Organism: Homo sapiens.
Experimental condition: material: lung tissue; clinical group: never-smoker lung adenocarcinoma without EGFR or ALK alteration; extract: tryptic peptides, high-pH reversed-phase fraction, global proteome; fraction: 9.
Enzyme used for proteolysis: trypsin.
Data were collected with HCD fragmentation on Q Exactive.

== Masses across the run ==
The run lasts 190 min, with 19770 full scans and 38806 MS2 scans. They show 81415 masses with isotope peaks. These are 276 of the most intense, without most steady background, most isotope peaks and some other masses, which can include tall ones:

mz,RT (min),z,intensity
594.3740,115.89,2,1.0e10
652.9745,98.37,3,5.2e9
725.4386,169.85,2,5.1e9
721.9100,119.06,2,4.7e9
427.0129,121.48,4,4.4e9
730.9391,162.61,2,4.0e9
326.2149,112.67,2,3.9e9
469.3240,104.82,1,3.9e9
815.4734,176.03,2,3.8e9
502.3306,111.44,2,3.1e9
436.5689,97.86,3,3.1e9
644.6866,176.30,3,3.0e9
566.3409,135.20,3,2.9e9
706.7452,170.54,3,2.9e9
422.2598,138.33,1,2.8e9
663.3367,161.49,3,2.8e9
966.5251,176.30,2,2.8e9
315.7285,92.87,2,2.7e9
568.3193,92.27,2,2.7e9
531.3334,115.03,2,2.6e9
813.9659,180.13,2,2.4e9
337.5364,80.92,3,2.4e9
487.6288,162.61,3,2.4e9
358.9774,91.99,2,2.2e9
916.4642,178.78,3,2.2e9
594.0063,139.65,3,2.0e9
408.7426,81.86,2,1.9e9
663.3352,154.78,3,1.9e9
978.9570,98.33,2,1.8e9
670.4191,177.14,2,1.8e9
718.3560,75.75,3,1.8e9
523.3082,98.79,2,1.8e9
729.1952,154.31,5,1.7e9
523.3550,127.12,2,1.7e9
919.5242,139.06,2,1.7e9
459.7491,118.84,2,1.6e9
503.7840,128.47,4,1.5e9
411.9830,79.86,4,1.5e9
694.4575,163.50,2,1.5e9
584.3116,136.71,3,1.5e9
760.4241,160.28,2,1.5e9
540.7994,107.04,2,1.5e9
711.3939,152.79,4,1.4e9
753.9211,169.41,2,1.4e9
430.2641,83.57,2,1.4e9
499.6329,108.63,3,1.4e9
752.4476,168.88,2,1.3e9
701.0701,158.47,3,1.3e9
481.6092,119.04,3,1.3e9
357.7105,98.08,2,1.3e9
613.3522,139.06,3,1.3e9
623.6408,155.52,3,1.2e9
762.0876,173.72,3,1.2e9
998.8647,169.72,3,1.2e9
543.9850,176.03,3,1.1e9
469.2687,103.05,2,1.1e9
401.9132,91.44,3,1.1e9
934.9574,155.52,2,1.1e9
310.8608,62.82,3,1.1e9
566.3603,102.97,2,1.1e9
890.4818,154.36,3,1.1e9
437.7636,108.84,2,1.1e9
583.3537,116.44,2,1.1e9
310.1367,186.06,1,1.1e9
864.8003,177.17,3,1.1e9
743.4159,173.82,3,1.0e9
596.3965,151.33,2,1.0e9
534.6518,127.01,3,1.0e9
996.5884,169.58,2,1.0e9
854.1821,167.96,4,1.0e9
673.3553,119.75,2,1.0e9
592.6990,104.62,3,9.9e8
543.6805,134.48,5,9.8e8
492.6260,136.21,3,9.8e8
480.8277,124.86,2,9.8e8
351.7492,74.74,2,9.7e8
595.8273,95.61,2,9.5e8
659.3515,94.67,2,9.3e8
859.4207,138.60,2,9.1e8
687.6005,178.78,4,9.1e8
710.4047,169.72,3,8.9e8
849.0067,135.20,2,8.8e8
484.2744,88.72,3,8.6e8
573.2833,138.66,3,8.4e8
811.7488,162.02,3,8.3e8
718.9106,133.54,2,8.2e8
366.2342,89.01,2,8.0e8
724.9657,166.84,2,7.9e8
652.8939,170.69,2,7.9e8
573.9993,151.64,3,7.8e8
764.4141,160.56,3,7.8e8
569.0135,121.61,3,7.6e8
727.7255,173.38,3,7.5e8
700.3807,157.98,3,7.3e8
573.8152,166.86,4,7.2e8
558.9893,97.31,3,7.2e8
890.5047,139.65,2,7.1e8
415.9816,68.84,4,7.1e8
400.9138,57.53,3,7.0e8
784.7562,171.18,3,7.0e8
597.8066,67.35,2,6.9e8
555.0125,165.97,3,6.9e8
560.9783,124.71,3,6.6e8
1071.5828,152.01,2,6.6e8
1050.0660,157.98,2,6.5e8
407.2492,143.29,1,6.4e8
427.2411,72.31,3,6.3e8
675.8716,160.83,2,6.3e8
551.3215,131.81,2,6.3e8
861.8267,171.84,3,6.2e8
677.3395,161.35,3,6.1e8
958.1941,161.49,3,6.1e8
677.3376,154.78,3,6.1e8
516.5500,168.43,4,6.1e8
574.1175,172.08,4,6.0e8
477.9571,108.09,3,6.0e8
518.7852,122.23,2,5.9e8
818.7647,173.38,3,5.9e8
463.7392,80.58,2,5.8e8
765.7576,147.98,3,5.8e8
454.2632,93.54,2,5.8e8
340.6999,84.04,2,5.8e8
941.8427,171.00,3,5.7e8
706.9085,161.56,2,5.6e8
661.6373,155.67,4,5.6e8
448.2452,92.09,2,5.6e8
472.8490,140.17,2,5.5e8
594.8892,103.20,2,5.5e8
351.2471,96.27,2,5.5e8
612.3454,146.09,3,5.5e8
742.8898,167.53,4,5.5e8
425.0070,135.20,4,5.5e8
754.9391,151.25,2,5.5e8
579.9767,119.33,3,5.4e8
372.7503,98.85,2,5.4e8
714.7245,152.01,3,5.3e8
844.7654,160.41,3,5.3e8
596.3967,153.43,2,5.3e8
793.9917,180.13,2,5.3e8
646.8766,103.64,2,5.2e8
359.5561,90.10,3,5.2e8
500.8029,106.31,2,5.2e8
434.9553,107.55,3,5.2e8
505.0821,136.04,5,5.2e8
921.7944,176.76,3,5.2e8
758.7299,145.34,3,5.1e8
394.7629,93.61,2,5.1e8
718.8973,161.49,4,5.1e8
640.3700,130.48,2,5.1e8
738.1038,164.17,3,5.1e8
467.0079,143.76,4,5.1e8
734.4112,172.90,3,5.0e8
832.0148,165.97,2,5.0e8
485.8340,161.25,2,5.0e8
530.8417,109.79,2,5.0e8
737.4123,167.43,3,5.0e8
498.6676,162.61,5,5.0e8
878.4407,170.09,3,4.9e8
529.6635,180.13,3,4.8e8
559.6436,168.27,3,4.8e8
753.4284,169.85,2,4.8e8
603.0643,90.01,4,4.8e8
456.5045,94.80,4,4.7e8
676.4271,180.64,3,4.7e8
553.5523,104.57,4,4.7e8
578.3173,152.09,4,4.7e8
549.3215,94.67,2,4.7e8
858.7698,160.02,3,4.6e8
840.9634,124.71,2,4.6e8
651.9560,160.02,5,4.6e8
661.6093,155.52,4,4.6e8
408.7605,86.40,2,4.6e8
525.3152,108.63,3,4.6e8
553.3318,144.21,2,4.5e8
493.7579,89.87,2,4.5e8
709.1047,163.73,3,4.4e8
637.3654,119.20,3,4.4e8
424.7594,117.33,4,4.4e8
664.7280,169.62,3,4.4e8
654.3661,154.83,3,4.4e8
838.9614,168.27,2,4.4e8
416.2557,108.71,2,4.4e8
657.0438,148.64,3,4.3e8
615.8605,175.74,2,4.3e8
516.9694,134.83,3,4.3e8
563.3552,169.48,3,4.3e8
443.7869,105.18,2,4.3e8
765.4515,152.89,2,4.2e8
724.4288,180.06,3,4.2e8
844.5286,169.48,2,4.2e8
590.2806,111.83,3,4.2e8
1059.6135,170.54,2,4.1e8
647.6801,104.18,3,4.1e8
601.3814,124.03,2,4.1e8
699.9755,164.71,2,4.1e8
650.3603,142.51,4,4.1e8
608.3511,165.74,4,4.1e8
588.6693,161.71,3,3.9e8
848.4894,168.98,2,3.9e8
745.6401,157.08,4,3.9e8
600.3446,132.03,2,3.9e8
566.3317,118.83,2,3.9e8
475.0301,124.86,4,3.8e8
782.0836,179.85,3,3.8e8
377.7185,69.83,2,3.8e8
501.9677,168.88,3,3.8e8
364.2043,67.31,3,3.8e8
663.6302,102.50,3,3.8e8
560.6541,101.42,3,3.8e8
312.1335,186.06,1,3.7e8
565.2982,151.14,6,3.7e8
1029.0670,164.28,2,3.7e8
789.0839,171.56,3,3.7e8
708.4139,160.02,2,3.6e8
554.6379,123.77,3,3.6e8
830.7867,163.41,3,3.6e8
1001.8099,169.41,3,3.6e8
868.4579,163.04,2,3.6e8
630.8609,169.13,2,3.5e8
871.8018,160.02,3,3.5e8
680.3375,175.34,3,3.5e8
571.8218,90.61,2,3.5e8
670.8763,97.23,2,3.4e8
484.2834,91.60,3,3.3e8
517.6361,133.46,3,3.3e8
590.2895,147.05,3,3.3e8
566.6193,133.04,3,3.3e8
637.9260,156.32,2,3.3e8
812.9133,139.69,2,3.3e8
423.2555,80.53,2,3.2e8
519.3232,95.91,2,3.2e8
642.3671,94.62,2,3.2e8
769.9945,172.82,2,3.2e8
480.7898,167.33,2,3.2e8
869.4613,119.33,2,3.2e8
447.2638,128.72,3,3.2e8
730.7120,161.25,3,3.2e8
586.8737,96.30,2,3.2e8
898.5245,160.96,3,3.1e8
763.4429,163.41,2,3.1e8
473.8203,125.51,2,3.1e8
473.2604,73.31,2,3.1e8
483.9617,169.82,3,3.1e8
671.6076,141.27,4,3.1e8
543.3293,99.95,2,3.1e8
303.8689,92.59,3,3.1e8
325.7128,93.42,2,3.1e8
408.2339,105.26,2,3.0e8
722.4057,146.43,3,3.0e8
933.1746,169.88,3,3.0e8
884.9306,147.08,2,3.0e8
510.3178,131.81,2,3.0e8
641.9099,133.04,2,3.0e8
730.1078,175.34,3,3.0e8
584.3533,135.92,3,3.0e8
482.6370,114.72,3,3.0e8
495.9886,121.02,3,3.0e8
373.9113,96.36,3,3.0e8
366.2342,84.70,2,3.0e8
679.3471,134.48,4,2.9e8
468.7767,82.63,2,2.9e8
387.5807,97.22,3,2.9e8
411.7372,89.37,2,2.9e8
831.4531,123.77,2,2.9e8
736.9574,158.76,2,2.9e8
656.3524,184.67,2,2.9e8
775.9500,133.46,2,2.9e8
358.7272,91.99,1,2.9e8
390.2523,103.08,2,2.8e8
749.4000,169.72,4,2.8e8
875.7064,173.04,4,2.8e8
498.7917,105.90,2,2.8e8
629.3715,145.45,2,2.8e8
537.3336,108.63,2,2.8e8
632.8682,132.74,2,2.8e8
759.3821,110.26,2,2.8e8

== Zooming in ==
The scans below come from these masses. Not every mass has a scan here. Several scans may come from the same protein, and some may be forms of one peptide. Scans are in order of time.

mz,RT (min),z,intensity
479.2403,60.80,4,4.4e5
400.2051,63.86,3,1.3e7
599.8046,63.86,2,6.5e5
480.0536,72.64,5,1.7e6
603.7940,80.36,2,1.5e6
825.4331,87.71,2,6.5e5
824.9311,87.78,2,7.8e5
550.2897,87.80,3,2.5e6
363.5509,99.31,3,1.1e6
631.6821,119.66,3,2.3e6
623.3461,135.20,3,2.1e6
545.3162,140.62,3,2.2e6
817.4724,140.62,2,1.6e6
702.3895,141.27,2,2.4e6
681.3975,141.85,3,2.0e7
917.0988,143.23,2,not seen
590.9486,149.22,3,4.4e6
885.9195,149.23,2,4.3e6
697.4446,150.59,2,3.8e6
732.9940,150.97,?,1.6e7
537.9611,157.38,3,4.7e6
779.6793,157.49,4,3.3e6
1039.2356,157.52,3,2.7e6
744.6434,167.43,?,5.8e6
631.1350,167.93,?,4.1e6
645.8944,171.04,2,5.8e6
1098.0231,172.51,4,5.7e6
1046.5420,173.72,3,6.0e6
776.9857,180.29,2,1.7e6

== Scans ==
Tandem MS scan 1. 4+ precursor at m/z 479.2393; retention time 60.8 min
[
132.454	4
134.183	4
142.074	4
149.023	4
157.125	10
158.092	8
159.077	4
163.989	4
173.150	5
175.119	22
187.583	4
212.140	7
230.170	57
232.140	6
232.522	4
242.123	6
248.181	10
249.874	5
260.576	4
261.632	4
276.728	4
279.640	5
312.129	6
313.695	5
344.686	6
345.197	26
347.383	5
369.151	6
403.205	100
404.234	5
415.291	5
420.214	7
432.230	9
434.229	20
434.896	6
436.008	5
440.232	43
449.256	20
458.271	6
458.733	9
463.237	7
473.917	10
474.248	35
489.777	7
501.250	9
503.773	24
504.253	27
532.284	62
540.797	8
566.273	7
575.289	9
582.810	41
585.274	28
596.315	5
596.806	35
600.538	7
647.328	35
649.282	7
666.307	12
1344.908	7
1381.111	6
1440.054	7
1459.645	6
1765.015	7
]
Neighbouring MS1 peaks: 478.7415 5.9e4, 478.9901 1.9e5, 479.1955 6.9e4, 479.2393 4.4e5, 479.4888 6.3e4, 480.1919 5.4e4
Rank 1: [TMT6plex]-DSC[Carbamidomethyl]GK[TMT6plex]GEM[Oxidation]ATGNGR
Confidence: 90%
Next best: none in contention
Fragment matches:
175.119 y1 +R
232.140 y2 +G
403.205 y4 +GN
504.253 y5 +T
575.289 y6 +A
345.197 b1 +[TMT6plex]-D
432.230 b2 +S
649.282 b4 +C[Carbamidomethyl]G
503.773 b5(2+) +K[TMT6plex]
532.284 b6(2+) +G
596.806 b7(2+) +E
158.092 y1-17
404.234 a2
463.237 p-64(4+)
230.170 intact tag

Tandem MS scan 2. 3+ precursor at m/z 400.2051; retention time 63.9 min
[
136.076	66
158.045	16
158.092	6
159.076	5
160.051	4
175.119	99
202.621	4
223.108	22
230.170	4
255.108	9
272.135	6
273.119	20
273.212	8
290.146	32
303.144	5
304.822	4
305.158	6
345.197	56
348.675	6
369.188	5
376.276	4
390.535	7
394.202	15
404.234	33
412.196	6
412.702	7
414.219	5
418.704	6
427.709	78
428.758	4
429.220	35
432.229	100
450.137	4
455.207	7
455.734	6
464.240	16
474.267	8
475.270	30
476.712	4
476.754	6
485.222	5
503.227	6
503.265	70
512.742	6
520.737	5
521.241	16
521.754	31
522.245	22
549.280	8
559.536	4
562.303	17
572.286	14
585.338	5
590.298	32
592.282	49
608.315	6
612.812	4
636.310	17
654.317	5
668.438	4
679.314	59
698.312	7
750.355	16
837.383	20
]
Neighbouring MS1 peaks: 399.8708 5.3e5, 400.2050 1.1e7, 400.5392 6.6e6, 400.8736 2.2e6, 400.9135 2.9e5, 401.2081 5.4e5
Rank 1: [TMT6plex]-DSASYRDR
Confidence: 99%
Next best: none in contention
Fragment matches:
175.119 y1 +R
290.146 y2 +D
305.158 y4(2+) +YR
348.675 y5(2+) +S
427.709 y7(2+) +SA
345.197 b1 +[TMT6plex]-D
432.229 b2 +S
503.265 b3 +A
590.298 b4 +S
158.092 y1-17
272.135 y2-18
273.119 y2-17
429.220 y3-17
592.282 y4-17
679.314 y5-17
750.355 y6-17
837.383 y7-17
418.704 y7-18(2+)
414.219 b2-18
572.286 b4-18
404.234 a2
475.270 a3
562.303 a4
394.202 p-18(3+)
159.076 internal-SA
136.076 Y immonium
230.170 intact tag

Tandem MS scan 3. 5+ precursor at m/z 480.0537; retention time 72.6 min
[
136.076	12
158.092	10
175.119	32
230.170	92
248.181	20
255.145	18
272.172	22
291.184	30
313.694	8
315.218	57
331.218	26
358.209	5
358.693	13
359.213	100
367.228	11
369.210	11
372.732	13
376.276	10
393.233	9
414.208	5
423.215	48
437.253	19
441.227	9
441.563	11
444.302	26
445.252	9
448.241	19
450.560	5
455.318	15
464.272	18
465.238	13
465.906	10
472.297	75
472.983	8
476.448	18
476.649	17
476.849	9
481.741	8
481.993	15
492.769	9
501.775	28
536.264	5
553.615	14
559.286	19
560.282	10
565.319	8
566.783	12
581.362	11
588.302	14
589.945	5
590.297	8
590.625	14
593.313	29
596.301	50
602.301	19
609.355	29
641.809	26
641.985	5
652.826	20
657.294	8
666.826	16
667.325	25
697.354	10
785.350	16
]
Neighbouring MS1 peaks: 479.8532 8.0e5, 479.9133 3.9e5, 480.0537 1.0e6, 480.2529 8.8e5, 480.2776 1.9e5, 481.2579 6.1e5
Rank 1: [TMT6plex]-EIHQQRQEDEEDK[TMT6plex]PR via the M+1 peak
Confidence: 99%
Next best: none in contention
Fragment matches:
175.119 y1 +R
272.172 y2 +P
315.218 y3(2+) +K[TMT6plex]
372.732 y4(2+) +D
437.253 y5(2+) +E
501.775 y6(2+) +E
559.286 y7(2+) +D
553.615 y11(3+)
596.301 y12(3+) +Q
641.985 y13(3+) +H
359.213 b1 +[TMT6plex]-E
472.297 b2 +I
609.355 b3 +H
369.210 b4(2+) +Q
697.354 b9(2+)
465.238 b9(3+)
158.092 y1-17
255.145 y2-17
492.769 y6-18(2+)
331.218 a1
444.302 a2
581.362 a3
476.448 p-17(5+)
414.208 internal-RQE
455.318 internal-K[TMT6plex]P
230.170 intact tag
476.649 p-17(5+) iso1
476.849 p-17(5+) iso2

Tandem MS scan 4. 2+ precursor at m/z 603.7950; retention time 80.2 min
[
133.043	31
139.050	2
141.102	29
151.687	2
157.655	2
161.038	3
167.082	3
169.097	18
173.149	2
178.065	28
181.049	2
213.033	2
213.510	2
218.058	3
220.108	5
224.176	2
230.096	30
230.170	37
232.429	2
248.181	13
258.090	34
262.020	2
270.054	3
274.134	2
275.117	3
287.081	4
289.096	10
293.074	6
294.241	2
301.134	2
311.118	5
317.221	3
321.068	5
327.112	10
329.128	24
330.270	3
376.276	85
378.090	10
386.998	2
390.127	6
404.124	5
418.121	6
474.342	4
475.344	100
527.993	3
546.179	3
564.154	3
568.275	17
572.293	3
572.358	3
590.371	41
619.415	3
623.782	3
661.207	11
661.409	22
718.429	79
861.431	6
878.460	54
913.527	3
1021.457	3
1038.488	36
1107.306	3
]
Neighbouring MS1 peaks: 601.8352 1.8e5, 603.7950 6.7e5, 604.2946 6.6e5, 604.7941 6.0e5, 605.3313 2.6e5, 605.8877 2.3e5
Rank 1: APC[Carbamidomethyl]C[Carbamidomethyl]GADVK[TMT6plex]
Confidence: 99%
Next best: none in contention
Fragment matches:
376.276 y1 +K[TMT6plex]
475.344 y2 +V
590.371 y3 +D
661.409 y4 +A
718.429 y5 +G
878.460 y6 +C[Carbamidomethyl]
1038.488 y7 +C[Carbamidomethyl]
568.275 y8(2+) +P
169.097 b2 +AP
329.128 b3 +C[Carbamidomethyl]
546.179 b5 +C[Carbamidomethyl]G
572.358 y3-18
861.431 y6-17
1021.457 y7-17
311.118 b3-18
141.102 a2
301.134 a3
218.058 internal-C[Carbamidomethyl]G
230.096 internal-PC[Carbamidomethyl]-28
258.090 internal-PC[Carbamidomethyl]
289.096 internal-C[Carbamidomethyl]GA
293.074 internal-C[Carbamidomethyl]C[Carbamidomethyl]-28
321.068 internal-C[Carbamidomethyl]C[Carbamidomethyl]
378.090 internal-C[Carbamidomethyl]C[Carbamidomethyl]G
404.124 internal-C[Carbamidomethyl]GAD
418.121 internal-PC[Carbamidomethyl]C[Carbamidomethyl]
661.207 internal-PC[Carbamidomethyl]C[Carbamidomethyl]GAD
133.043 C(cam) immonium
230.170 intact tag

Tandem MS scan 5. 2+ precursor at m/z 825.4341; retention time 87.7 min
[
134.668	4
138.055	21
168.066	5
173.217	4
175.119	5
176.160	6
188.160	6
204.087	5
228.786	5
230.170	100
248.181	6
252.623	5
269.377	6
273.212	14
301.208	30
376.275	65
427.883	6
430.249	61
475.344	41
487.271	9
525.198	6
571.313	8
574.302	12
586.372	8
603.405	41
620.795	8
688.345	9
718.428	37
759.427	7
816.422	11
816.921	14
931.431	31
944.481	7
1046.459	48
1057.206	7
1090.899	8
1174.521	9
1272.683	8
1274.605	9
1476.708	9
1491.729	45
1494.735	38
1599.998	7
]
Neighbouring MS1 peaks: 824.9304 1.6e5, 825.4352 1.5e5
Rank 1: [TMT6plex]-AEGSNQDDQVK[TMT6plex] via the M+1 peak
Confidence: 99%
Next best: none in contention
Fragment matches:
376.275 y1 +K[TMT6plex]
475.344 y2 +V
603.405 y3 +Q
718.428 y4 +D
301.208 b1 +[TMT6plex]-A
430.249 b2 +E
487.271 b3 +G
574.302 b4 +S
688.345 b5 +N
931.431 b7 +QD
1046.459 b8 +D
1174.521 b9 +Q
586.372 y3-17
944.481 y6-17
273.212 a1
816.422 p-17(2+)
230.170 intact tag
816.921 p-17(2+) iso1

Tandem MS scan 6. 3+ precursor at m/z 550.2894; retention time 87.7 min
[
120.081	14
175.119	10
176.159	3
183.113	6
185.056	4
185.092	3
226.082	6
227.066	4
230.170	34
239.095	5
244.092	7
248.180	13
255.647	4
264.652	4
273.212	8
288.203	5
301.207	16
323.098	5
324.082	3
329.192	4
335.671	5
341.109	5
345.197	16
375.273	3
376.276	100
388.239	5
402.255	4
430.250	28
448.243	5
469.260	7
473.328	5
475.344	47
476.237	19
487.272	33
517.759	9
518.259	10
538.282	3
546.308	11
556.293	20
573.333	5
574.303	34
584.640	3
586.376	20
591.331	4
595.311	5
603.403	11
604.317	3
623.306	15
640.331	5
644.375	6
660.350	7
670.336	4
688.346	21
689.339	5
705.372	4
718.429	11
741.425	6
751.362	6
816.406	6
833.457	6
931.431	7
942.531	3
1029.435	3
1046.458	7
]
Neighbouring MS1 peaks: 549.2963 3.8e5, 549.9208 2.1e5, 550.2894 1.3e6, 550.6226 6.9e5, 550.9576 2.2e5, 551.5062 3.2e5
Rank 1: [TMT6plex]-AEGSNQDDQVK[TMT6plex]
Confidence: 99%
Next best: none in contention
Fragment matches:
376.276 y1 +K[TMT6plex]
475.344 y2 +V
603.403 y3 +Q
718.429 y4 +D
833.457 y5 +D
538.282 y7(2+) +NQ
301.207 b1 +[TMT6plex]-A
430.250 b2 +E
487.272 b3 +G
574.303 b4 +S
688.346 b5 +N
816.406 b6 +Q
931.431 b7 +D
1046.458 b8 +D
586.376 y3-17
469.260 b3-18
556.293 b4-18
670.336 b5-18
1029.435 b8-17
273.212 a1
402.255 a2
546.308 a4
660.350 a5
244.092 internal-QD
230.170 intact tag

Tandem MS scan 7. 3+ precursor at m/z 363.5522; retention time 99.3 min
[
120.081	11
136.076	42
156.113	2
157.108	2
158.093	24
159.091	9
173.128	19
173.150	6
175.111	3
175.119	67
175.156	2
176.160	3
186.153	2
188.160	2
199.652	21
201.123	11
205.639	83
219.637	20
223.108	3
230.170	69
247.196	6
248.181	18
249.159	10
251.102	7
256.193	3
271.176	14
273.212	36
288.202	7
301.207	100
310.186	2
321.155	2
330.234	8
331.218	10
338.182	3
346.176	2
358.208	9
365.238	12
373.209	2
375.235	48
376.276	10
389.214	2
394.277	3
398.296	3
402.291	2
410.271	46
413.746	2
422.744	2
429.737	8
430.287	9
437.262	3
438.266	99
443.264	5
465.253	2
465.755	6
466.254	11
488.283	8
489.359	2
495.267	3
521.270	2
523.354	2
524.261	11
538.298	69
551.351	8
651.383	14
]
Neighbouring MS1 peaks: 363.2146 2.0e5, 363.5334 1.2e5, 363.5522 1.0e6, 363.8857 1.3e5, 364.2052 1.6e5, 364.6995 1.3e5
Rank 1: [TMT6plex]-AHLYSLR
Confidence: 99%
Next best: none in contention
Fragment matches:
175.119 y1 +R
288.202 y2 +L
375.235 y3 +S
538.298 y4 +Y
651.383 y5 +L
301.207 b1 +[TMT6plex]-A
438.266 b2 +H
219.637 b2(2+)
551.351 b3 +L
157.108 y1-18
158.093 y1-17
271.176 y2-17
358.208 y3-17
521.270 y4-17
273.212 a1
410.271 a2
523.354 a3
173.128 internal-SL-28
201.123 internal-SL
223.108 internal-YS-28
251.102 internal-YS
136.076 Y immonium
230.170 intact tag

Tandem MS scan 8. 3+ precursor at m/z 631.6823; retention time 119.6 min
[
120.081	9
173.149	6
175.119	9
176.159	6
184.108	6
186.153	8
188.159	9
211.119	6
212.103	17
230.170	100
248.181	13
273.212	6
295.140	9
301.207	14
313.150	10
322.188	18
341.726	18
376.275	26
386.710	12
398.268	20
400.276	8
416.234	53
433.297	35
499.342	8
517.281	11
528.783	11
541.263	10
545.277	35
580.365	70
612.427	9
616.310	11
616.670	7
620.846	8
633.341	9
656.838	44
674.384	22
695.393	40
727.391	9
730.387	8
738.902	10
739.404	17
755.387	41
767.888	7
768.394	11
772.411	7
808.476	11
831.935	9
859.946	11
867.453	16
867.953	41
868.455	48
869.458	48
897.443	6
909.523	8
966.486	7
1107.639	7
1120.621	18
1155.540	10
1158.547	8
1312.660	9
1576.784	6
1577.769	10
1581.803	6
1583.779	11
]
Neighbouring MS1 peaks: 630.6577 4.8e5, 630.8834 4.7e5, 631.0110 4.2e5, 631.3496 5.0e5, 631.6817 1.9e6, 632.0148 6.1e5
Rank 1: [TMT6plex]-ADEARPNTIDFGK[TMT6plex] via the M+1 peak
Confidence: 99%
Next best: none in contention
Fragment matches:
376.275 y1 +K[TMT6plex]
433.297 y2 +G
580.365 y3 +F
695.393 y4 +D
808.476 y5 +I
909.523 y6 +T
1120.621 y8 +PN
674.384 y10(2+) +AR
738.902 y11(2+) +E
301.207 b1 +[TMT6plex]-A
416.234 b2 +D
545.277 b3 +E
616.310 b4 +A
772.411 b5 +R
386.710 b5(2+)
1312.660 b10
656.838 b10(2+)
755.387 b5-17
966.486 b7-17
273.212 a1
517.281 a3
184.108 internal-PN-28
212.103 internal-PN
295.140 internal-PNT-18
313.150 internal-PNT
541.263 internal-PNTID
120.081 F immonium
230.170 intact tag
739.404 y11(2+) iso1

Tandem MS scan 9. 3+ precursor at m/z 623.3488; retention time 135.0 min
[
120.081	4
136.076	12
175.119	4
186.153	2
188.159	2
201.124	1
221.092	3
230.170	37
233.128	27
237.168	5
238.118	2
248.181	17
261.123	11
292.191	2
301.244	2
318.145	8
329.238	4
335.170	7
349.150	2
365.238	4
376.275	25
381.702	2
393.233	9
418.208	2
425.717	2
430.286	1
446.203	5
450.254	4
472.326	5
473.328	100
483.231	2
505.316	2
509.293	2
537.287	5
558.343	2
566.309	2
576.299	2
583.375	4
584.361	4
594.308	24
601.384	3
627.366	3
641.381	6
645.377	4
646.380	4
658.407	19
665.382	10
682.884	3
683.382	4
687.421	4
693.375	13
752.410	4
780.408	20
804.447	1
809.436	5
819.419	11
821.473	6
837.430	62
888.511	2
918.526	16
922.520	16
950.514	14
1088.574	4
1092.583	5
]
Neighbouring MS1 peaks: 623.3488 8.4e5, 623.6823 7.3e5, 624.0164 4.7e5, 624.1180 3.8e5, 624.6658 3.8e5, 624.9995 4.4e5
Rank 1: [TMT6plex]-YGSGVSGIPYGQPK[TMT6plex]
Confidence: 99%
Next best: none in contention
Fragment matches:
376.275 y1 +K[TMT6plex]
473.328 y2 +P
237.168 y2(2+)
601.384 y3 +Q
658.407 y4 +G
821.473 y5 +Y
918.526 y6 +P
393.233 b1 +[TMT6plex]-Y
450.254 b2 +G
537.287 b3 +S
594.308 b4 +G
693.375 b5 +V
780.408 b6 +S
837.430 b7 +G
950.514 b8 +I
583.375 y3-18
584.361 y3-17
641.381 y4-17
804.447 y5-17
576.299 b4-18
819.419 b7-18
365.238 a1
509.293 a3
566.309 a4
665.382 a5
752.410 a6
809.436 a7
922.520 a8
221.092 internal-YG
233.128 internal-PY-28
261.123 internal-PY
318.145 internal-PYG
349.150 internal-YGQ
446.203 internal-PYGQ
136.076 Y immonium
230.170 intact tag

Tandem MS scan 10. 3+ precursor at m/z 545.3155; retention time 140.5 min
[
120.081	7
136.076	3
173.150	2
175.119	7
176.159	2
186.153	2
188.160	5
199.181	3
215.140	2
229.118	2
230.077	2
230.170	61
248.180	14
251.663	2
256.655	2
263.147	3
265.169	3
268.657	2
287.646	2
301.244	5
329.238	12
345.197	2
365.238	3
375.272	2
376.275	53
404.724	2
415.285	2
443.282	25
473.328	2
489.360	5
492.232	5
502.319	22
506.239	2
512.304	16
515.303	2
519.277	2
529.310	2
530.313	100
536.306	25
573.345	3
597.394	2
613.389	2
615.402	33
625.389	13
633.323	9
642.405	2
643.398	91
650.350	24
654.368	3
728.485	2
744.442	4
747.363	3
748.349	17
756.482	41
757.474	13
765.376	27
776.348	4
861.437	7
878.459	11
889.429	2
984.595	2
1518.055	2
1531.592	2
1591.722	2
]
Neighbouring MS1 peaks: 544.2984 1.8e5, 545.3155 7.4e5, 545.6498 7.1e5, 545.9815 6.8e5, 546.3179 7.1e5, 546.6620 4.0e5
Rank 1: [TMT6plex]-VNSIIIDNC[Carbamidomethyl]K[TMT6plex]
Confidence: 99%
Next best: none in contention
Fragment matches:
376.275 y1 +K[TMT6plex]
536.306 y2 +C[Carbamidomethyl]
268.657 y2(2+)
650.350 y3 +N
765.376 y4 +D
878.459 y5 +I
329.238 b1 +[TMT6plex]-V
443.282 b2 +N
530.313 b3 +S
643.398 b4 +I
756.482 b5 +I
984.595 b7 +ID
519.277 y2-17
633.323 y3-17
747.363 y4-18
748.349 y4-17
861.437 y5-17
512.304 b3-18
625.389 b4-18
301.244 a1
415.285 a2
502.319 a3
615.402 a4
728.485 a5
229.118 internal-ID
230.077 internal-DN
230.170 intact tag

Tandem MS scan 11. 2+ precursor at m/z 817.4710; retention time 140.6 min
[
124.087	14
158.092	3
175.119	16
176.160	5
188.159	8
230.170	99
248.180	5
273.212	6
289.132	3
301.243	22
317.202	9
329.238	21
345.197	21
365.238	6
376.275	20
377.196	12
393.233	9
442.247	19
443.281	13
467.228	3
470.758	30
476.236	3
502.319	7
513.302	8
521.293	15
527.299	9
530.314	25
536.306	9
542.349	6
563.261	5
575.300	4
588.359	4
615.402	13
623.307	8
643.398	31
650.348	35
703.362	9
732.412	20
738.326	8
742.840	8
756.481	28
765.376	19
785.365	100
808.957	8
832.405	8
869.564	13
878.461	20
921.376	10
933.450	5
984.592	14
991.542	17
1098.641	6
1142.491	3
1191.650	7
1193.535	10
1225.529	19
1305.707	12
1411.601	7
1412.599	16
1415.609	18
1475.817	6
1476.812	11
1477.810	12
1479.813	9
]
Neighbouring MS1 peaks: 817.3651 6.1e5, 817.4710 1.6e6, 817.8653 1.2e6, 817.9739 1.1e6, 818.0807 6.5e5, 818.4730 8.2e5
The same neutral mass as scan 10, at another charge and at about the same time. The peaks in common include that scan's b4, b5, b7, y1, y2, y3, y4 and y5.
Rank 1: [TMT6plex]-VNSIIIDNC[Carbamidomethyl]K[TMT6plex]
Confidence: 99%
Next best: none in contention
Fragment matches:
376.275 y1 +K[TMT6plex]
536.306 y2 +C[Carbamidomethyl]
650.348 y3 +N
765.376 y4 +D
878.461 y5 +I
991.542 y6 +I
1191.650 y8 +SI
1305.707 y9 +N
329.238 b1 +[TMT6plex]-V
443.281 b2 +N
530.314 b3 +S
643.398 b4 +I
756.481 b5 +I
869.564 b6 +I
984.592 b7 +D
1098.641 b8 +N
301.243 a1
502.319 a3
615.402 a4
808.957 p-17(2+)
230.170 intact tag

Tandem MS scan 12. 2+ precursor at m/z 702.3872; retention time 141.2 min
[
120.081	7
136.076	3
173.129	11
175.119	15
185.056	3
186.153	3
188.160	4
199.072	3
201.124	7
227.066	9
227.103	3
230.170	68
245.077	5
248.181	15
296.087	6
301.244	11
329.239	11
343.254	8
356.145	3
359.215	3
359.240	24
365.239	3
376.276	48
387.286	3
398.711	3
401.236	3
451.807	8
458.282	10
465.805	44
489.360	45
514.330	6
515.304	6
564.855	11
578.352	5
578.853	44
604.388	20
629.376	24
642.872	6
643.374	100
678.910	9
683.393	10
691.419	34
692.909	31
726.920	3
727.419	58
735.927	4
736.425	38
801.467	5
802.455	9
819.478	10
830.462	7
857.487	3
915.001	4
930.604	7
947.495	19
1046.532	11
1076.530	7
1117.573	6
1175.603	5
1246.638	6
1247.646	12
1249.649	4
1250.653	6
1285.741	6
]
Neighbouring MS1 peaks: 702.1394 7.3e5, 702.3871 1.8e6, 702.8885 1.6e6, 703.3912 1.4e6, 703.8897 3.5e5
Rank 1: none found
Several fragments fit a peptide of similar m/z: [TMT6plex]-VEGPAFTDAIR (2+), giving y1 175.119, y3 359.240, b2 458.282, b3 515.304, b5 683.393, b6 830.462, y9 947.495, b8 1046.532, y10 1076.530, b9 1117.573

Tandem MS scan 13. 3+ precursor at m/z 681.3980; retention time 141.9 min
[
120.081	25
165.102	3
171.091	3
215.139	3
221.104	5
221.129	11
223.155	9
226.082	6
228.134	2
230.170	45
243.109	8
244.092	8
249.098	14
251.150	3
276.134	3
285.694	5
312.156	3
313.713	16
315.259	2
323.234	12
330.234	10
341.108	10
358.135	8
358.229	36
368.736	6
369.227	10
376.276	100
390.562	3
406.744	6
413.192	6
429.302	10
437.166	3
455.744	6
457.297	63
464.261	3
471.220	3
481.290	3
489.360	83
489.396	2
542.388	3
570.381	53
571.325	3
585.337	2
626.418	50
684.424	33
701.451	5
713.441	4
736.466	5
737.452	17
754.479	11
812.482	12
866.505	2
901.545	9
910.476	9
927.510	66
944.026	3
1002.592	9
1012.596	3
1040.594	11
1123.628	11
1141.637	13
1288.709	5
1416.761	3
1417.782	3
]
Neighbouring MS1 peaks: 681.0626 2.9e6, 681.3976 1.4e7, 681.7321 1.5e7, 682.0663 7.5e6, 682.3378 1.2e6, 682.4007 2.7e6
Rank 1: [TMT6plex]-QVLNQDLTFQHIK[TMT6plex]
Confidence: 99%
Next best: none in contention
Fragment matches:
376.276 y1 +K[TMT6plex]
489.360 y2 +I
626.418 y3 +H
313.713 y3(2+)
754.479 y4 +Q
901.545 y5 +F
1002.592 y6 +T
358.229 b1 +[TMT6plex]-Q
457.297 b2 +V
570.381 b3 +L
684.424 b4 +N
812.482 b5 +Q
927.510 b6 +D
1040.594 b7 +L
1141.637 b8 +T
1288.709 b9 +F
1416.761 b10 +Q
736.466 y4-18
737.452 y4-17
369.227 y4-17(2+)
910.476 b6-17
1123.628 b8-18
330.234 a1
429.302 a2
542.388 a3
1012.596 a7
215.139 internal-LT
223.155 internal-HI-28
228.134 internal-LN
243.109 internal-NQ
244.092 internal-QD
251.150 internal-HI
276.134 internal-FQ
358.135 internal-NQD
413.192 internal-FQH
471.220 internal-LNQD
120.081 F immonium
230.170 intact tag

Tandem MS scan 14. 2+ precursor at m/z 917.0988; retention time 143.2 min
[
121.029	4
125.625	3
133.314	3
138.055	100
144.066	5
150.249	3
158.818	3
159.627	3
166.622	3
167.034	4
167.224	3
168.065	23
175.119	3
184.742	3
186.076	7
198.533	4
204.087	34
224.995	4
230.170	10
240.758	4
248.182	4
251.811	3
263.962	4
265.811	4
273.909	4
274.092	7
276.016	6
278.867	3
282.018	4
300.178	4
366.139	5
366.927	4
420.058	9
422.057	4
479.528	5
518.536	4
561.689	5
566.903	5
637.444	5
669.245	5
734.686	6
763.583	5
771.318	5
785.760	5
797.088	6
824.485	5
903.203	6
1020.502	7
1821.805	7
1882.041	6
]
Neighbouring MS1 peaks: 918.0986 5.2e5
Rank 1: none found

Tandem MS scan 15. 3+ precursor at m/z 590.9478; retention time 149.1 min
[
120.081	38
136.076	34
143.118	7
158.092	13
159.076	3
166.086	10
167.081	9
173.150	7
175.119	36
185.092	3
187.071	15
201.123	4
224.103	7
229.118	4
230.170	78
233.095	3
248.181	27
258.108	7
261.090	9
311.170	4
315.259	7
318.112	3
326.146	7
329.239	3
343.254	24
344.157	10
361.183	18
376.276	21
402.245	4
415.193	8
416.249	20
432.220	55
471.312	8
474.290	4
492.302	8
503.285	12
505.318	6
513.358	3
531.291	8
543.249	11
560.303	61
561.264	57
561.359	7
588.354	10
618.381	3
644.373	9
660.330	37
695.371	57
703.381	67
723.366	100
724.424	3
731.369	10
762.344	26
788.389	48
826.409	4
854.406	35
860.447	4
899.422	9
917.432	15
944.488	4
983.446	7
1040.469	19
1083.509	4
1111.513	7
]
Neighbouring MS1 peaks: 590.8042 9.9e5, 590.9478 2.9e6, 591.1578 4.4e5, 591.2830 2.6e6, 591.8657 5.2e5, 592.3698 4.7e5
Rank 1: [TMT6plex]-WSGYMEGAVEAGER
Confidence: 99%
Next best: none in contention
Fragment matches:
175.119 y1 +R
361.183 y3 +GE
432.220 y4 +A
561.264 y5 +E
660.330 y6 +V
731.369 y7 +A
788.389 y8 +G
917.432 y9 +E
416.249 b1 +[TMT6plex]-W
503.285 b2 +S
560.303 b3 +G
723.366 b4 +Y
854.406 b5 +M
983.446 b6 +E
1040.469 b7 +G
1111.513 b8 +A
158.092 y1-17
344.157 y3-17
415.193 y4-17
543.249 y5-18
899.422 y9-18
695.371 a4
826.409 a5
1083.509 a8
159.076 internal-EG-28
187.071 internal-EG
201.123 internal-VE-28
229.118 internal-VE
233.095 internal-ME-28
258.108 internal-EGA
261.090 internal-ME
318.112 internal-MEG
136.076 Y immonium
230.170 intact tag

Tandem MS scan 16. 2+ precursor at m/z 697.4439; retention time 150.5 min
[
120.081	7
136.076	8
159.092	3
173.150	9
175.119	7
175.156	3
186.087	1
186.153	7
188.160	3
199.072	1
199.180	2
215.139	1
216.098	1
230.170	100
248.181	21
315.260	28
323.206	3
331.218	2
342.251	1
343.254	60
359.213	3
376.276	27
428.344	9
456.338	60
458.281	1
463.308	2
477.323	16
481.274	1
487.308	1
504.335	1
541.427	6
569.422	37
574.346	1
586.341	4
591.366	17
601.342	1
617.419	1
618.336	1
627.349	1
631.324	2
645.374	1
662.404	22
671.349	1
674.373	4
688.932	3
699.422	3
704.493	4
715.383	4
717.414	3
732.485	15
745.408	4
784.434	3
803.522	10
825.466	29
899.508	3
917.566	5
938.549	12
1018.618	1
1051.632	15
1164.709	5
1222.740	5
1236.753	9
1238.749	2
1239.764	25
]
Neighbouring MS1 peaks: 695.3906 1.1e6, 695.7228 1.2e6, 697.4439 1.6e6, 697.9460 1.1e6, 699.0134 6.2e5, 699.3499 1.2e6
Rank 1: [TMT6plex]-LIIYAQSK[TMT6plex]
Confidence: 65%
Next best: [TMT6plex]-LIYIAQSK[TMT6plex] [10%]
Two adjacent residues could be the other way round.
Fragment matches, assuming the first:
376.276 y1 +K[TMT6plex]
463.308 y2 +S
591.366 y3 +Q
662.404 y4 +A
825.466 y5 +Y
938.549 y6 +I
1051.632 y7 +I
343.254 b1 +[TMT6plex]-L
456.338 b2 +I
569.422 b3 +I
732.485 b4 +Y
803.522 b5 +A
1018.618 b7 +QS
574.346 y3-17
645.374 y4-17
315.260 a1
428.344 a2
541.427 a3
704.493 a4
688.932 p-17(2+)
216.098 internal-QS
136.076 Y immonium
230.170 intact tag

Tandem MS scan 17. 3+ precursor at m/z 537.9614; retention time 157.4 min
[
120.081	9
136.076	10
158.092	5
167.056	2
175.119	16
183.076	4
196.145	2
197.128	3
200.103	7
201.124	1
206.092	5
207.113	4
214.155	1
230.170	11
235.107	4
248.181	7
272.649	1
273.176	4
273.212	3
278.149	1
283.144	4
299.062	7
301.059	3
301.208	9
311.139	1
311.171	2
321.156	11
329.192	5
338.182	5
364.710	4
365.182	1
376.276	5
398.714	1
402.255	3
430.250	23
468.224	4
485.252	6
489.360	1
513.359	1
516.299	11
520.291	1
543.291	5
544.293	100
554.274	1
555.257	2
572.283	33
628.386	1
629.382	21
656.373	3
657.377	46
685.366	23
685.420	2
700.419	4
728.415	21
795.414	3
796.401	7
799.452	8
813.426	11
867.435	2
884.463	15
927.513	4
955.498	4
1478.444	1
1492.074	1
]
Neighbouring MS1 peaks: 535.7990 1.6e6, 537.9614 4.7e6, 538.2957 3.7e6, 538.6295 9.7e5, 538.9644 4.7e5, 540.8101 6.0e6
Rank 1: [TMT6plex]-AENLAAQLSFYR
Confidence: 99%
Next best: none in contention
Fragment matches:
175.119 y1 +R
338.182 y2 +Y
485.252 y3 +F
572.283 y4 +S
685.366 y5 +L
813.426 y6 +Q
884.463 y7 +A
955.498 y8 +A
301.208 b1 +[TMT6plex]-A
430.250 b2 +E
544.293 b3 +N
657.377 b4 +L
728.415 b5 +A
799.452 b6 +A
927.513 b7 +Q
158.092 y1-17
321.156 y2-17
468.224 y3-17
554.274 y4-18
555.257 y4-17
795.414 y6-18
796.401 y6-17
867.435 y7-17
273.212 a1
402.255 a2
516.299 a3
629.382 a4
700.419 a5
200.103 internal-AQ
201.124 internal-LS
207.113 internal-SF-28
235.107 internal-SF
283.144 internal-FY-28
311.139 internal-FY
120.081 F immonium
136.076 Y immonium
230.170 intact tag

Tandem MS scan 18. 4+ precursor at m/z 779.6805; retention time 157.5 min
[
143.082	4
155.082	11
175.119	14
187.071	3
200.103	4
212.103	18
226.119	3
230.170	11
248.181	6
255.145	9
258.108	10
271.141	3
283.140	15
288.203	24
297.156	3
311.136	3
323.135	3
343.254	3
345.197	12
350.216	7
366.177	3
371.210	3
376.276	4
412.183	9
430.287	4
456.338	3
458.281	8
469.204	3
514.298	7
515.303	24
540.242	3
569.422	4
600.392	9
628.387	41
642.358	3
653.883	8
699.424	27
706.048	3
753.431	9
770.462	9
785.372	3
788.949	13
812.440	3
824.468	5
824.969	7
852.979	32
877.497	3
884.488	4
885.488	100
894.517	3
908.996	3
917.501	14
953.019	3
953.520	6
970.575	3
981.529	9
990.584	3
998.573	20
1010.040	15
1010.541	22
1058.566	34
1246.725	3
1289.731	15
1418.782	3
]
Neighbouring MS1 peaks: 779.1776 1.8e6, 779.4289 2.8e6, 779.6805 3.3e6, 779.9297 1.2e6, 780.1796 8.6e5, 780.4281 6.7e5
Rank 1: [TMT6plex]-DLGLAADLPGGAEGAAAQPQAVLRQPELR via the M+2 peak
Confidence: 99%
Next best: none in contention
Fragment matches:
175.119 y1 +R
288.203 y2 +L
514.298 y4 +PE
642.358 y5 +Q
653.883 y11(2+)
753.431 y13(2+) +AQ
788.949 y14(2+) +A
824.468 y15(2+) +A
852.979 y16(2+) +G
917.501 y17(2+) +E
953.019 y18(2+) +A
981.529 y19(2+) +G
1010.040 y20(2+) +G
1058.566 y21(2+) +P
706.048 y21(3+)
345.197 b1 +[TMT6plex]-D
458.281 b2 +L
515.303 b3 +G
628.387 b4 +L
699.424 b5 +A
770.462 b6 +A
885.488 b7 +D
998.573 b8 +L
894.517 y7-17
1289.731 y11-17
430.287 a2
600.392 a4
970.575 a8
143.082 internal-AA
155.082 internal-PG
187.071 internal-AD
200.103 internal-AQ
212.103 internal-PGG
226.119 internal-QP
258.108 internal-AAD
271.141 internal-AAQ
283.140 internal-PGGA
297.156 internal-AQP
412.183 internal-PGGAE
469.204 internal-PGGAEG
230.170 intact tag
824.969 y15(2+) iso1
953.520 y18(2+) iso1
1010.541 y20(2+) iso1

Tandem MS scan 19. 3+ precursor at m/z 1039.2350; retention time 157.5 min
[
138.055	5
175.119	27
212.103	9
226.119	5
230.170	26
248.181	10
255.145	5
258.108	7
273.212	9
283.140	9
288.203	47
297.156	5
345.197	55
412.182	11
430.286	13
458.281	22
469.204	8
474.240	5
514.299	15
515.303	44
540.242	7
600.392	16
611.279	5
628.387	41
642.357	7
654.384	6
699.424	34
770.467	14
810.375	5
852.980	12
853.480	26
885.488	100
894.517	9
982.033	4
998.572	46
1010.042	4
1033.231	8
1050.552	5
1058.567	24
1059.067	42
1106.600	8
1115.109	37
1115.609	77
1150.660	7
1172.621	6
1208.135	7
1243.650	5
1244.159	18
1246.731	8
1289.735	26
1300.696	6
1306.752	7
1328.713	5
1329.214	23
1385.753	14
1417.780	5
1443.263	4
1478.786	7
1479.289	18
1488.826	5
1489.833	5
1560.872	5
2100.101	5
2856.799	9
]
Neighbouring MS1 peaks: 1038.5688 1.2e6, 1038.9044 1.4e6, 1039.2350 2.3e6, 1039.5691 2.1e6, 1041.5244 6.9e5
Rank 1: [TMT6plex]-DLGLAADLPGGAEGAAAQPQAVLRQPELR via the M+2 peak
Confidence: 99%
Next best: none in contention
Fragment matches:
175.119 y1 +R
288.203 y2 +L
514.299 y4 +PE
642.357 y5 +Q
1306.752 y11
852.980 y16(2+)
1010.042 y20(2+)
1058.567 y21(2+) +P
1115.109 y22(2+) +L
1172.621 y23(2+) +D
1208.135 y24(2+) +A
1243.650 y25(2+) +A
1328.713 y27(2+) +GL
345.197 b1 +[TMT6plex]-D
458.281 b2 +L
515.303 b3 +G
628.387 b4 +L
699.424 b5 +A
770.467 b6 +A
885.488 b7 +D
998.572 b8 +L
1300.696 b25(2+)
894.517 y7-17
1289.735 y11-17
1417.780 y12-17
1488.826 y13-17
1106.600 y22-17(2+)
430.286 a2
600.392 a4
212.103 internal-PGG
226.119 internal-QP
258.108 internal-AAD
283.140 internal-PGGA
297.156 internal-AQP
412.182 internal-PGGAE
469.204 internal-PGGAEG
230.170 intact tag
853.480 y16(2+) iso1
1059.067 y21(2+) iso1
1115.609 y22(2+) iso1
1244.159 y25(2+) iso1
1329.214 y27(2+) iso1
1489.833 y13-17 iso1

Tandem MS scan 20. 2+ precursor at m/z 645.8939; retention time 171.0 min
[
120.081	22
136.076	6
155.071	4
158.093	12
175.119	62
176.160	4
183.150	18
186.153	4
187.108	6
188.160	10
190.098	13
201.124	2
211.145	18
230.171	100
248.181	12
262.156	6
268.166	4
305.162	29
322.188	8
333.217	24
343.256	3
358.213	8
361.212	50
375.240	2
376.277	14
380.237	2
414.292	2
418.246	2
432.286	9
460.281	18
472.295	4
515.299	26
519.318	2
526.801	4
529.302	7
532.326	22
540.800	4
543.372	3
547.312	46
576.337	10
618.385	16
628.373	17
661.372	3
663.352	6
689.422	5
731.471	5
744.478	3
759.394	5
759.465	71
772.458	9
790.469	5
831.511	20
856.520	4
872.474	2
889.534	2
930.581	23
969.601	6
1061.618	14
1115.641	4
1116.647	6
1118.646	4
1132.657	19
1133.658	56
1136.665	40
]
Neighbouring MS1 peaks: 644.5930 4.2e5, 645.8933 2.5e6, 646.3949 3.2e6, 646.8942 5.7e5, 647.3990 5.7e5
Rank 1: [TMT6plex]-MVSVLPIFR
Confidence: 99%
Next best: none in contention
Fragment matches:
175.119 y1 +R
322.188 y2 +F
532.326 y4 +PI
744.478 y6 +VL
831.511 y7 +S
930.581 y8 +V
361.212 b1 +[TMT6plex]-M
460.281 b2 +V
547.312 b3 +S
759.465 b5 +VL
856.520 b6 +P
969.601 b7 +I
158.093 y1-17
305.162 y2-17
418.246 y3-17
515.299 y4-17
529.302 b3-18
628.373 b4-18
333.217 a1
432.286 a2
519.318 a3
731.471 a5
183.150 internal-LP-28
187.108 internal-VS
211.145 internal-LP
358.213 internal-PIF
120.081 F immonium
230.171 intact tag

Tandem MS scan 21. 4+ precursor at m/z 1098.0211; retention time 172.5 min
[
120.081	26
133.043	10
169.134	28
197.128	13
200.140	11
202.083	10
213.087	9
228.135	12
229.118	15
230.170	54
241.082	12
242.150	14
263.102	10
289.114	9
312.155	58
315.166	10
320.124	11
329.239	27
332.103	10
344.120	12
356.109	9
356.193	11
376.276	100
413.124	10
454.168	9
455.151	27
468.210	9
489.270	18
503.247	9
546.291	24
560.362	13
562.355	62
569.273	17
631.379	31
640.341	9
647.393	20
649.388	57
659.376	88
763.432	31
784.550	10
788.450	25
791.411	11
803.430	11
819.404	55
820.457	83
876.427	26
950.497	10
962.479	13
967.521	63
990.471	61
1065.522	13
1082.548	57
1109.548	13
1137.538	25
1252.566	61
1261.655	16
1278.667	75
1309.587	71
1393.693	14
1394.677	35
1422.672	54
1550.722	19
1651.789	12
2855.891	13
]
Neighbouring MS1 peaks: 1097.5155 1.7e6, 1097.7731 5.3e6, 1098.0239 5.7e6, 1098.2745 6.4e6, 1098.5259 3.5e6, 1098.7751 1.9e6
Rank 1: [TMT6plex]-VC[Carbamidomethyl]GLC[Carbamidomethyl]GNFDGIQNNDLTSSNLQVEEDPVDFGNSWK[TMT6plex] via the M+2 peak
Confidence: 65%
Next best: [TMT6plex]-VC[Carbamidomethyl]GLC[Carbamidomethyl]GNFDGIQNNDLTSSN[Deamidated]LQVEEDPVDFGNSWK[TMT6plex] via the M+1 peak [10%]; [TMT6plex]-VC[Carbamidomethyl]GLC[Carbamidomethyl]GNFDGIQNN[Deamidated]DLTSSNLQVEEDPVDFGNSWK[TMT6plex] via the M+1 peak [10%]; [TMT6plex]-VC[Carbamidomethyl]GLC[Carbamidomethyl]GNFDGIQN[Deamidated]NDLTSSNLQVEEDPVDFGNSWK[TMT6plex] via the M+1 peak [5%]
A deamidated peptide is hard to tell from a heavier isotope of the unmodified one.
Fragment matches, assuming the first:
376.276 y1 +K[TMT6plex]
562.355 y2 +W
649.388 y3 +S
763.432 y4 +N
820.457 y5 +G
967.521 y6 +F
1082.548 y7 +D
1278.667 y9 +PV
1393.693 y10 +D
1651.789 y12 +EE
329.239 b1 +[TMT6plex]-V
489.270 b2 +C[Carbamidomethyl]
546.291 b3 +G
659.376 b4 +L
819.404 b5 +C[Carbamidomethyl]
876.427 b6 +G
990.471 b7 +N
1137.538 b8 +F
1252.566 b9 +D
1309.587 b10 +G
1422.672 b11 +I
1550.722 b12 +Q
631.379 y3-18
803.430 y5-17
950.497 y6-17
1065.522 y7-17
791.411 a5
962.479 a7
1109.548 a8
1394.677 a11
169.134 internal-PV-28
197.128 internal-PV
200.140 internal-NL-28
202.083 internal-SN
213.087 internal-DP
228.135 internal-NL
229.118 internal-DL
242.150 internal-IQ
263.102 internal-FD
289.114 internal-SSN
312.155 internal-DPV
315.166 internal-SNL
320.124 internal-FDG
332.103 internal-C[Carbamidomethyl]GN
344.120 internal-NND
356.193 internal-IQN
120.081 F immonium
133.043 C(cam) immonium
230.170 intact tag

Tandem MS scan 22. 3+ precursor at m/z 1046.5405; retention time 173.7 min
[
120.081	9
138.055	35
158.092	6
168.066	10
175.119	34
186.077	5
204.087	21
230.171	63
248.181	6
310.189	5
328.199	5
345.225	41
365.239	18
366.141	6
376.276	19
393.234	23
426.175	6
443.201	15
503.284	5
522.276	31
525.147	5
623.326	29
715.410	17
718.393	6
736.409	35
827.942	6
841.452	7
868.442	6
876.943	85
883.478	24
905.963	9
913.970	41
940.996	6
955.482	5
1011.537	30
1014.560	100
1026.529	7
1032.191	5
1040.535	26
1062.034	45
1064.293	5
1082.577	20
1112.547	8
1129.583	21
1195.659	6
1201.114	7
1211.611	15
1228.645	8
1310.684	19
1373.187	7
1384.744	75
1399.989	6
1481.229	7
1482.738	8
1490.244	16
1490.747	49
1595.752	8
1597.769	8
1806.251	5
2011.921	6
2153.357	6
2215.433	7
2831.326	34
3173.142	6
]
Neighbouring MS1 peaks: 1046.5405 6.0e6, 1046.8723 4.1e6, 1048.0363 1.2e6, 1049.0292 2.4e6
Rank 1: [TMT6plex]-YETLFQALDRNGDGVVDIGELQEGLR via the M+1 peak
Confidence: 99%
Next best: none in contention
Fragment matches:
175.119 y1 +R
345.225 y3 +GL
715.410 y6 +LQE
1014.560 y9 +IGE
1129.583 y10 +D
1228.645 y11 +V
1384.744 y13 +GV
913.970 y17(2+)
1201.114 y22(2+)
393.234 b1 +[TMT6plex]-Y
522.276 b2 +E
623.326 b3 +T
736.409 b4 +L
883.478 b5 +F
1011.537 b6 +Q
1082.577 b7 +A
1195.659 b8 +L
1310.684 b9 +D
876.943 b13(2+)
1062.034 b17(2+)
1211.611 b20(2+) +IGE
158.092 y1-17
328.199 y3-17
1482.738 y14-17
718.393 b4-18
365.239 a1
1040.535 p-17(3+)
443.201 internal-DRNG
120.081 F immonium
230.171 intact tag

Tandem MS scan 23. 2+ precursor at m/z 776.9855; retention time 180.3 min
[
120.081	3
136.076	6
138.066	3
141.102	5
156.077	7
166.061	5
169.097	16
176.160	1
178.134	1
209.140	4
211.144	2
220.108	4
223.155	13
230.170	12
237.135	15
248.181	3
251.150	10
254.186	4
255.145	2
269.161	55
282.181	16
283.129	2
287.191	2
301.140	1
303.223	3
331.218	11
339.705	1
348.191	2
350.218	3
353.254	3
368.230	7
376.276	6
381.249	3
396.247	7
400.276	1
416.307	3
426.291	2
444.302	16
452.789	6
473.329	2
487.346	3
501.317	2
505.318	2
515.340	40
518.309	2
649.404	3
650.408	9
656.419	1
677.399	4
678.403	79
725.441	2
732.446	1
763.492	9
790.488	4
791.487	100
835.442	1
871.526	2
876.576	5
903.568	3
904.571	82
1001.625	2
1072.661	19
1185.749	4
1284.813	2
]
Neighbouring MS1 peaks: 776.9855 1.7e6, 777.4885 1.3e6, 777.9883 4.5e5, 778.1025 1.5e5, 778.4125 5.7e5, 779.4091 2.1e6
Rank 1: [TMT6plex]-TLAYLLPAIVHI
Confidence: 99%
Next best: none in contention
Fragment matches:
269.161 y2 +HI
368.230 y3 +V
649.404 y6 +PAI
331.218 b1 +[TMT6plex]-T
444.302 b2 +L
515.340 b3 +A
678.403 b4 +Y
791.487 b5 +L
904.571 b6 +L
1001.625 b7 +P
1072.661 b8 +A
1185.749 b9 +I
1284.813 b10 +V
251.150 y2-18
350.218 y3-18
426.291 b2-18
303.223 a1
416.307 a2
487.346 a3
650.408 a4
763.492 a5
876.576 a6
141.102 internal-PA-28
169.097 internal-PA
209.140 internal-VH-28
211.144 internal-LP
237.135 internal-VH
282.181 internal-LPA
348.191 internal-LAY
381.249 internal-PAIV
518.309 internal-PAIVH
136.076 Y immonium
230.170 intact tag

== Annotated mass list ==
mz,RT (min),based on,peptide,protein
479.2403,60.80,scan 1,[TMT6plex]-DSC[Carbamidomethyl]GK[TMT6plex]GEM[Oxidation]ATGNGR,VBP1
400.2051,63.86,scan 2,[TMT6plex]-DSASYRDR,DDX17
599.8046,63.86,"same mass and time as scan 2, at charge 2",[TMT6plex]-DSASYRDR,DDX17
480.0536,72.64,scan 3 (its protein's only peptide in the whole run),[TMT6plex]-EIHQQRQEDEEDK[TMT6plex]PR via the M+1 peak,SLC38A10 (rests on one peptide)
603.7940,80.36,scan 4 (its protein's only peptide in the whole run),APC[Carbamidomethyl]C[Carbamidomethyl]GADVK[TMT6plex],TRAF2 (rests on one peptide)
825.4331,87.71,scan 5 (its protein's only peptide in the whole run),[TMT6plex]-AEGSNQDDQVK[TMT6plex] via the M+1 peak,GIMAP2 (rests on one peptide)
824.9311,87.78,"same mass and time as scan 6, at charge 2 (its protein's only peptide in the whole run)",[TMT6plex]-AEGSNQDDQVK[TMT6plex],GIMAP2 (rests on one peptide)
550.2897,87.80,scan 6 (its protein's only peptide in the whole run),[TMT6plex]-AEGSNQDDQVK[TMT6plex],GIMAP2 (rests on one peptide)
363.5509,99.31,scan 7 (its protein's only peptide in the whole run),[TMT6plex]-AHLYSLR,LOXL1 (rests on one peptide)
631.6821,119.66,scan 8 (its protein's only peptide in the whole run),[TMT6plex]-ADEARPNTIDFGK[TMT6plex] via the M+1 peak,PTPRF (rests on one peptide)
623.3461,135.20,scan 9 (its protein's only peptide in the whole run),[TMT6plex]-YGSGVSGIPYGQPK[TMT6plex],NEU1 (rests on one peptide)
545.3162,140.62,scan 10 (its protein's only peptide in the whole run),[TMT6plex]-VNSIIIDNC[Carbamidomethyl]K[TMT6plex],CAP2 (rests on one peptide)
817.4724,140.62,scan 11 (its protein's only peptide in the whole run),[TMT6plex]-VNSIIIDNC[Carbamidomethyl]K[TMT6plex],CAP2 (rests on one peptide)
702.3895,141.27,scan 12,unlabelled,-
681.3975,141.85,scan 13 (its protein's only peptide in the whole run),[TMT6plex]-QVLNQDLTFQHIK[TMT6plex],LYPLAL1 (rests on one peptide)
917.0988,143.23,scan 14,unlabelled,-
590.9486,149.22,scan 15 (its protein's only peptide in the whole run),[TMT6plex]-WSGYMEGAVEAGER,MAOA (or a close relative) (rests on one peptide)
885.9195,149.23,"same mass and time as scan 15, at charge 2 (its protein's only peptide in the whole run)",[TMT6plex]-WSGYMEGAVEAGER,MAOA (or a close relative) (rests on one peptide)
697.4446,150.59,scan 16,[TMT6plex]-LIIYAQSK[TMT6plex] (uncertain),-
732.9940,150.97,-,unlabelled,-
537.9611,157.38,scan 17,[TMT6plex]-AENLAAQLSFYR,TOR4A
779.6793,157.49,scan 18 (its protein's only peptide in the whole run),[TMT6plex]-DLGLAADLPGGAEGAAAQPQAVLRQPELR via the M+2 peak,SLC38A10 (rests on one peptide)
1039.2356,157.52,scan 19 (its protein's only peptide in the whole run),[TMT6plex]-DLGLAADLPGGAEGAAAQPQAVLRQPELR via the M+2 peak,SLC38A10 (rests on one peptide)
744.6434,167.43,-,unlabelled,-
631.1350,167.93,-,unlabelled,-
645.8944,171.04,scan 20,[TMT6plex]-MVSVLPIFR,NHLRC2
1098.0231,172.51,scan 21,[TMT6plex]-VC[Carbamidomethyl]GLC[Carbamidomethyl]GNFDGIQNNDLTSSNLQVEEDPVDFGNSWK[TMT6plex] via the M+2 peak (uncertain),VWF
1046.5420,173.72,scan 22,[TMT6plex]-YETLFQALDRNGDGVVDIGELQEGLR via the M+1 peak,SLC25A24
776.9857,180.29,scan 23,[TMT6plex]-TLAYLLPAIVHI,DDX17

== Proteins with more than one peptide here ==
- Scans 2 and 23: 2 peptides of Probable ATP-dependent RNA helicase DDX17 (DDX17, Q92841). These scans cover residues 222-233 and 598-605 of its 729 residues.
- Scans 3, 18 and 19: 2 peptides of Solute carrier family 38 member 10 (SLC38A10, Q9HBR0). These scans cover residues 732-746 and 934-962 of its 1119 residues.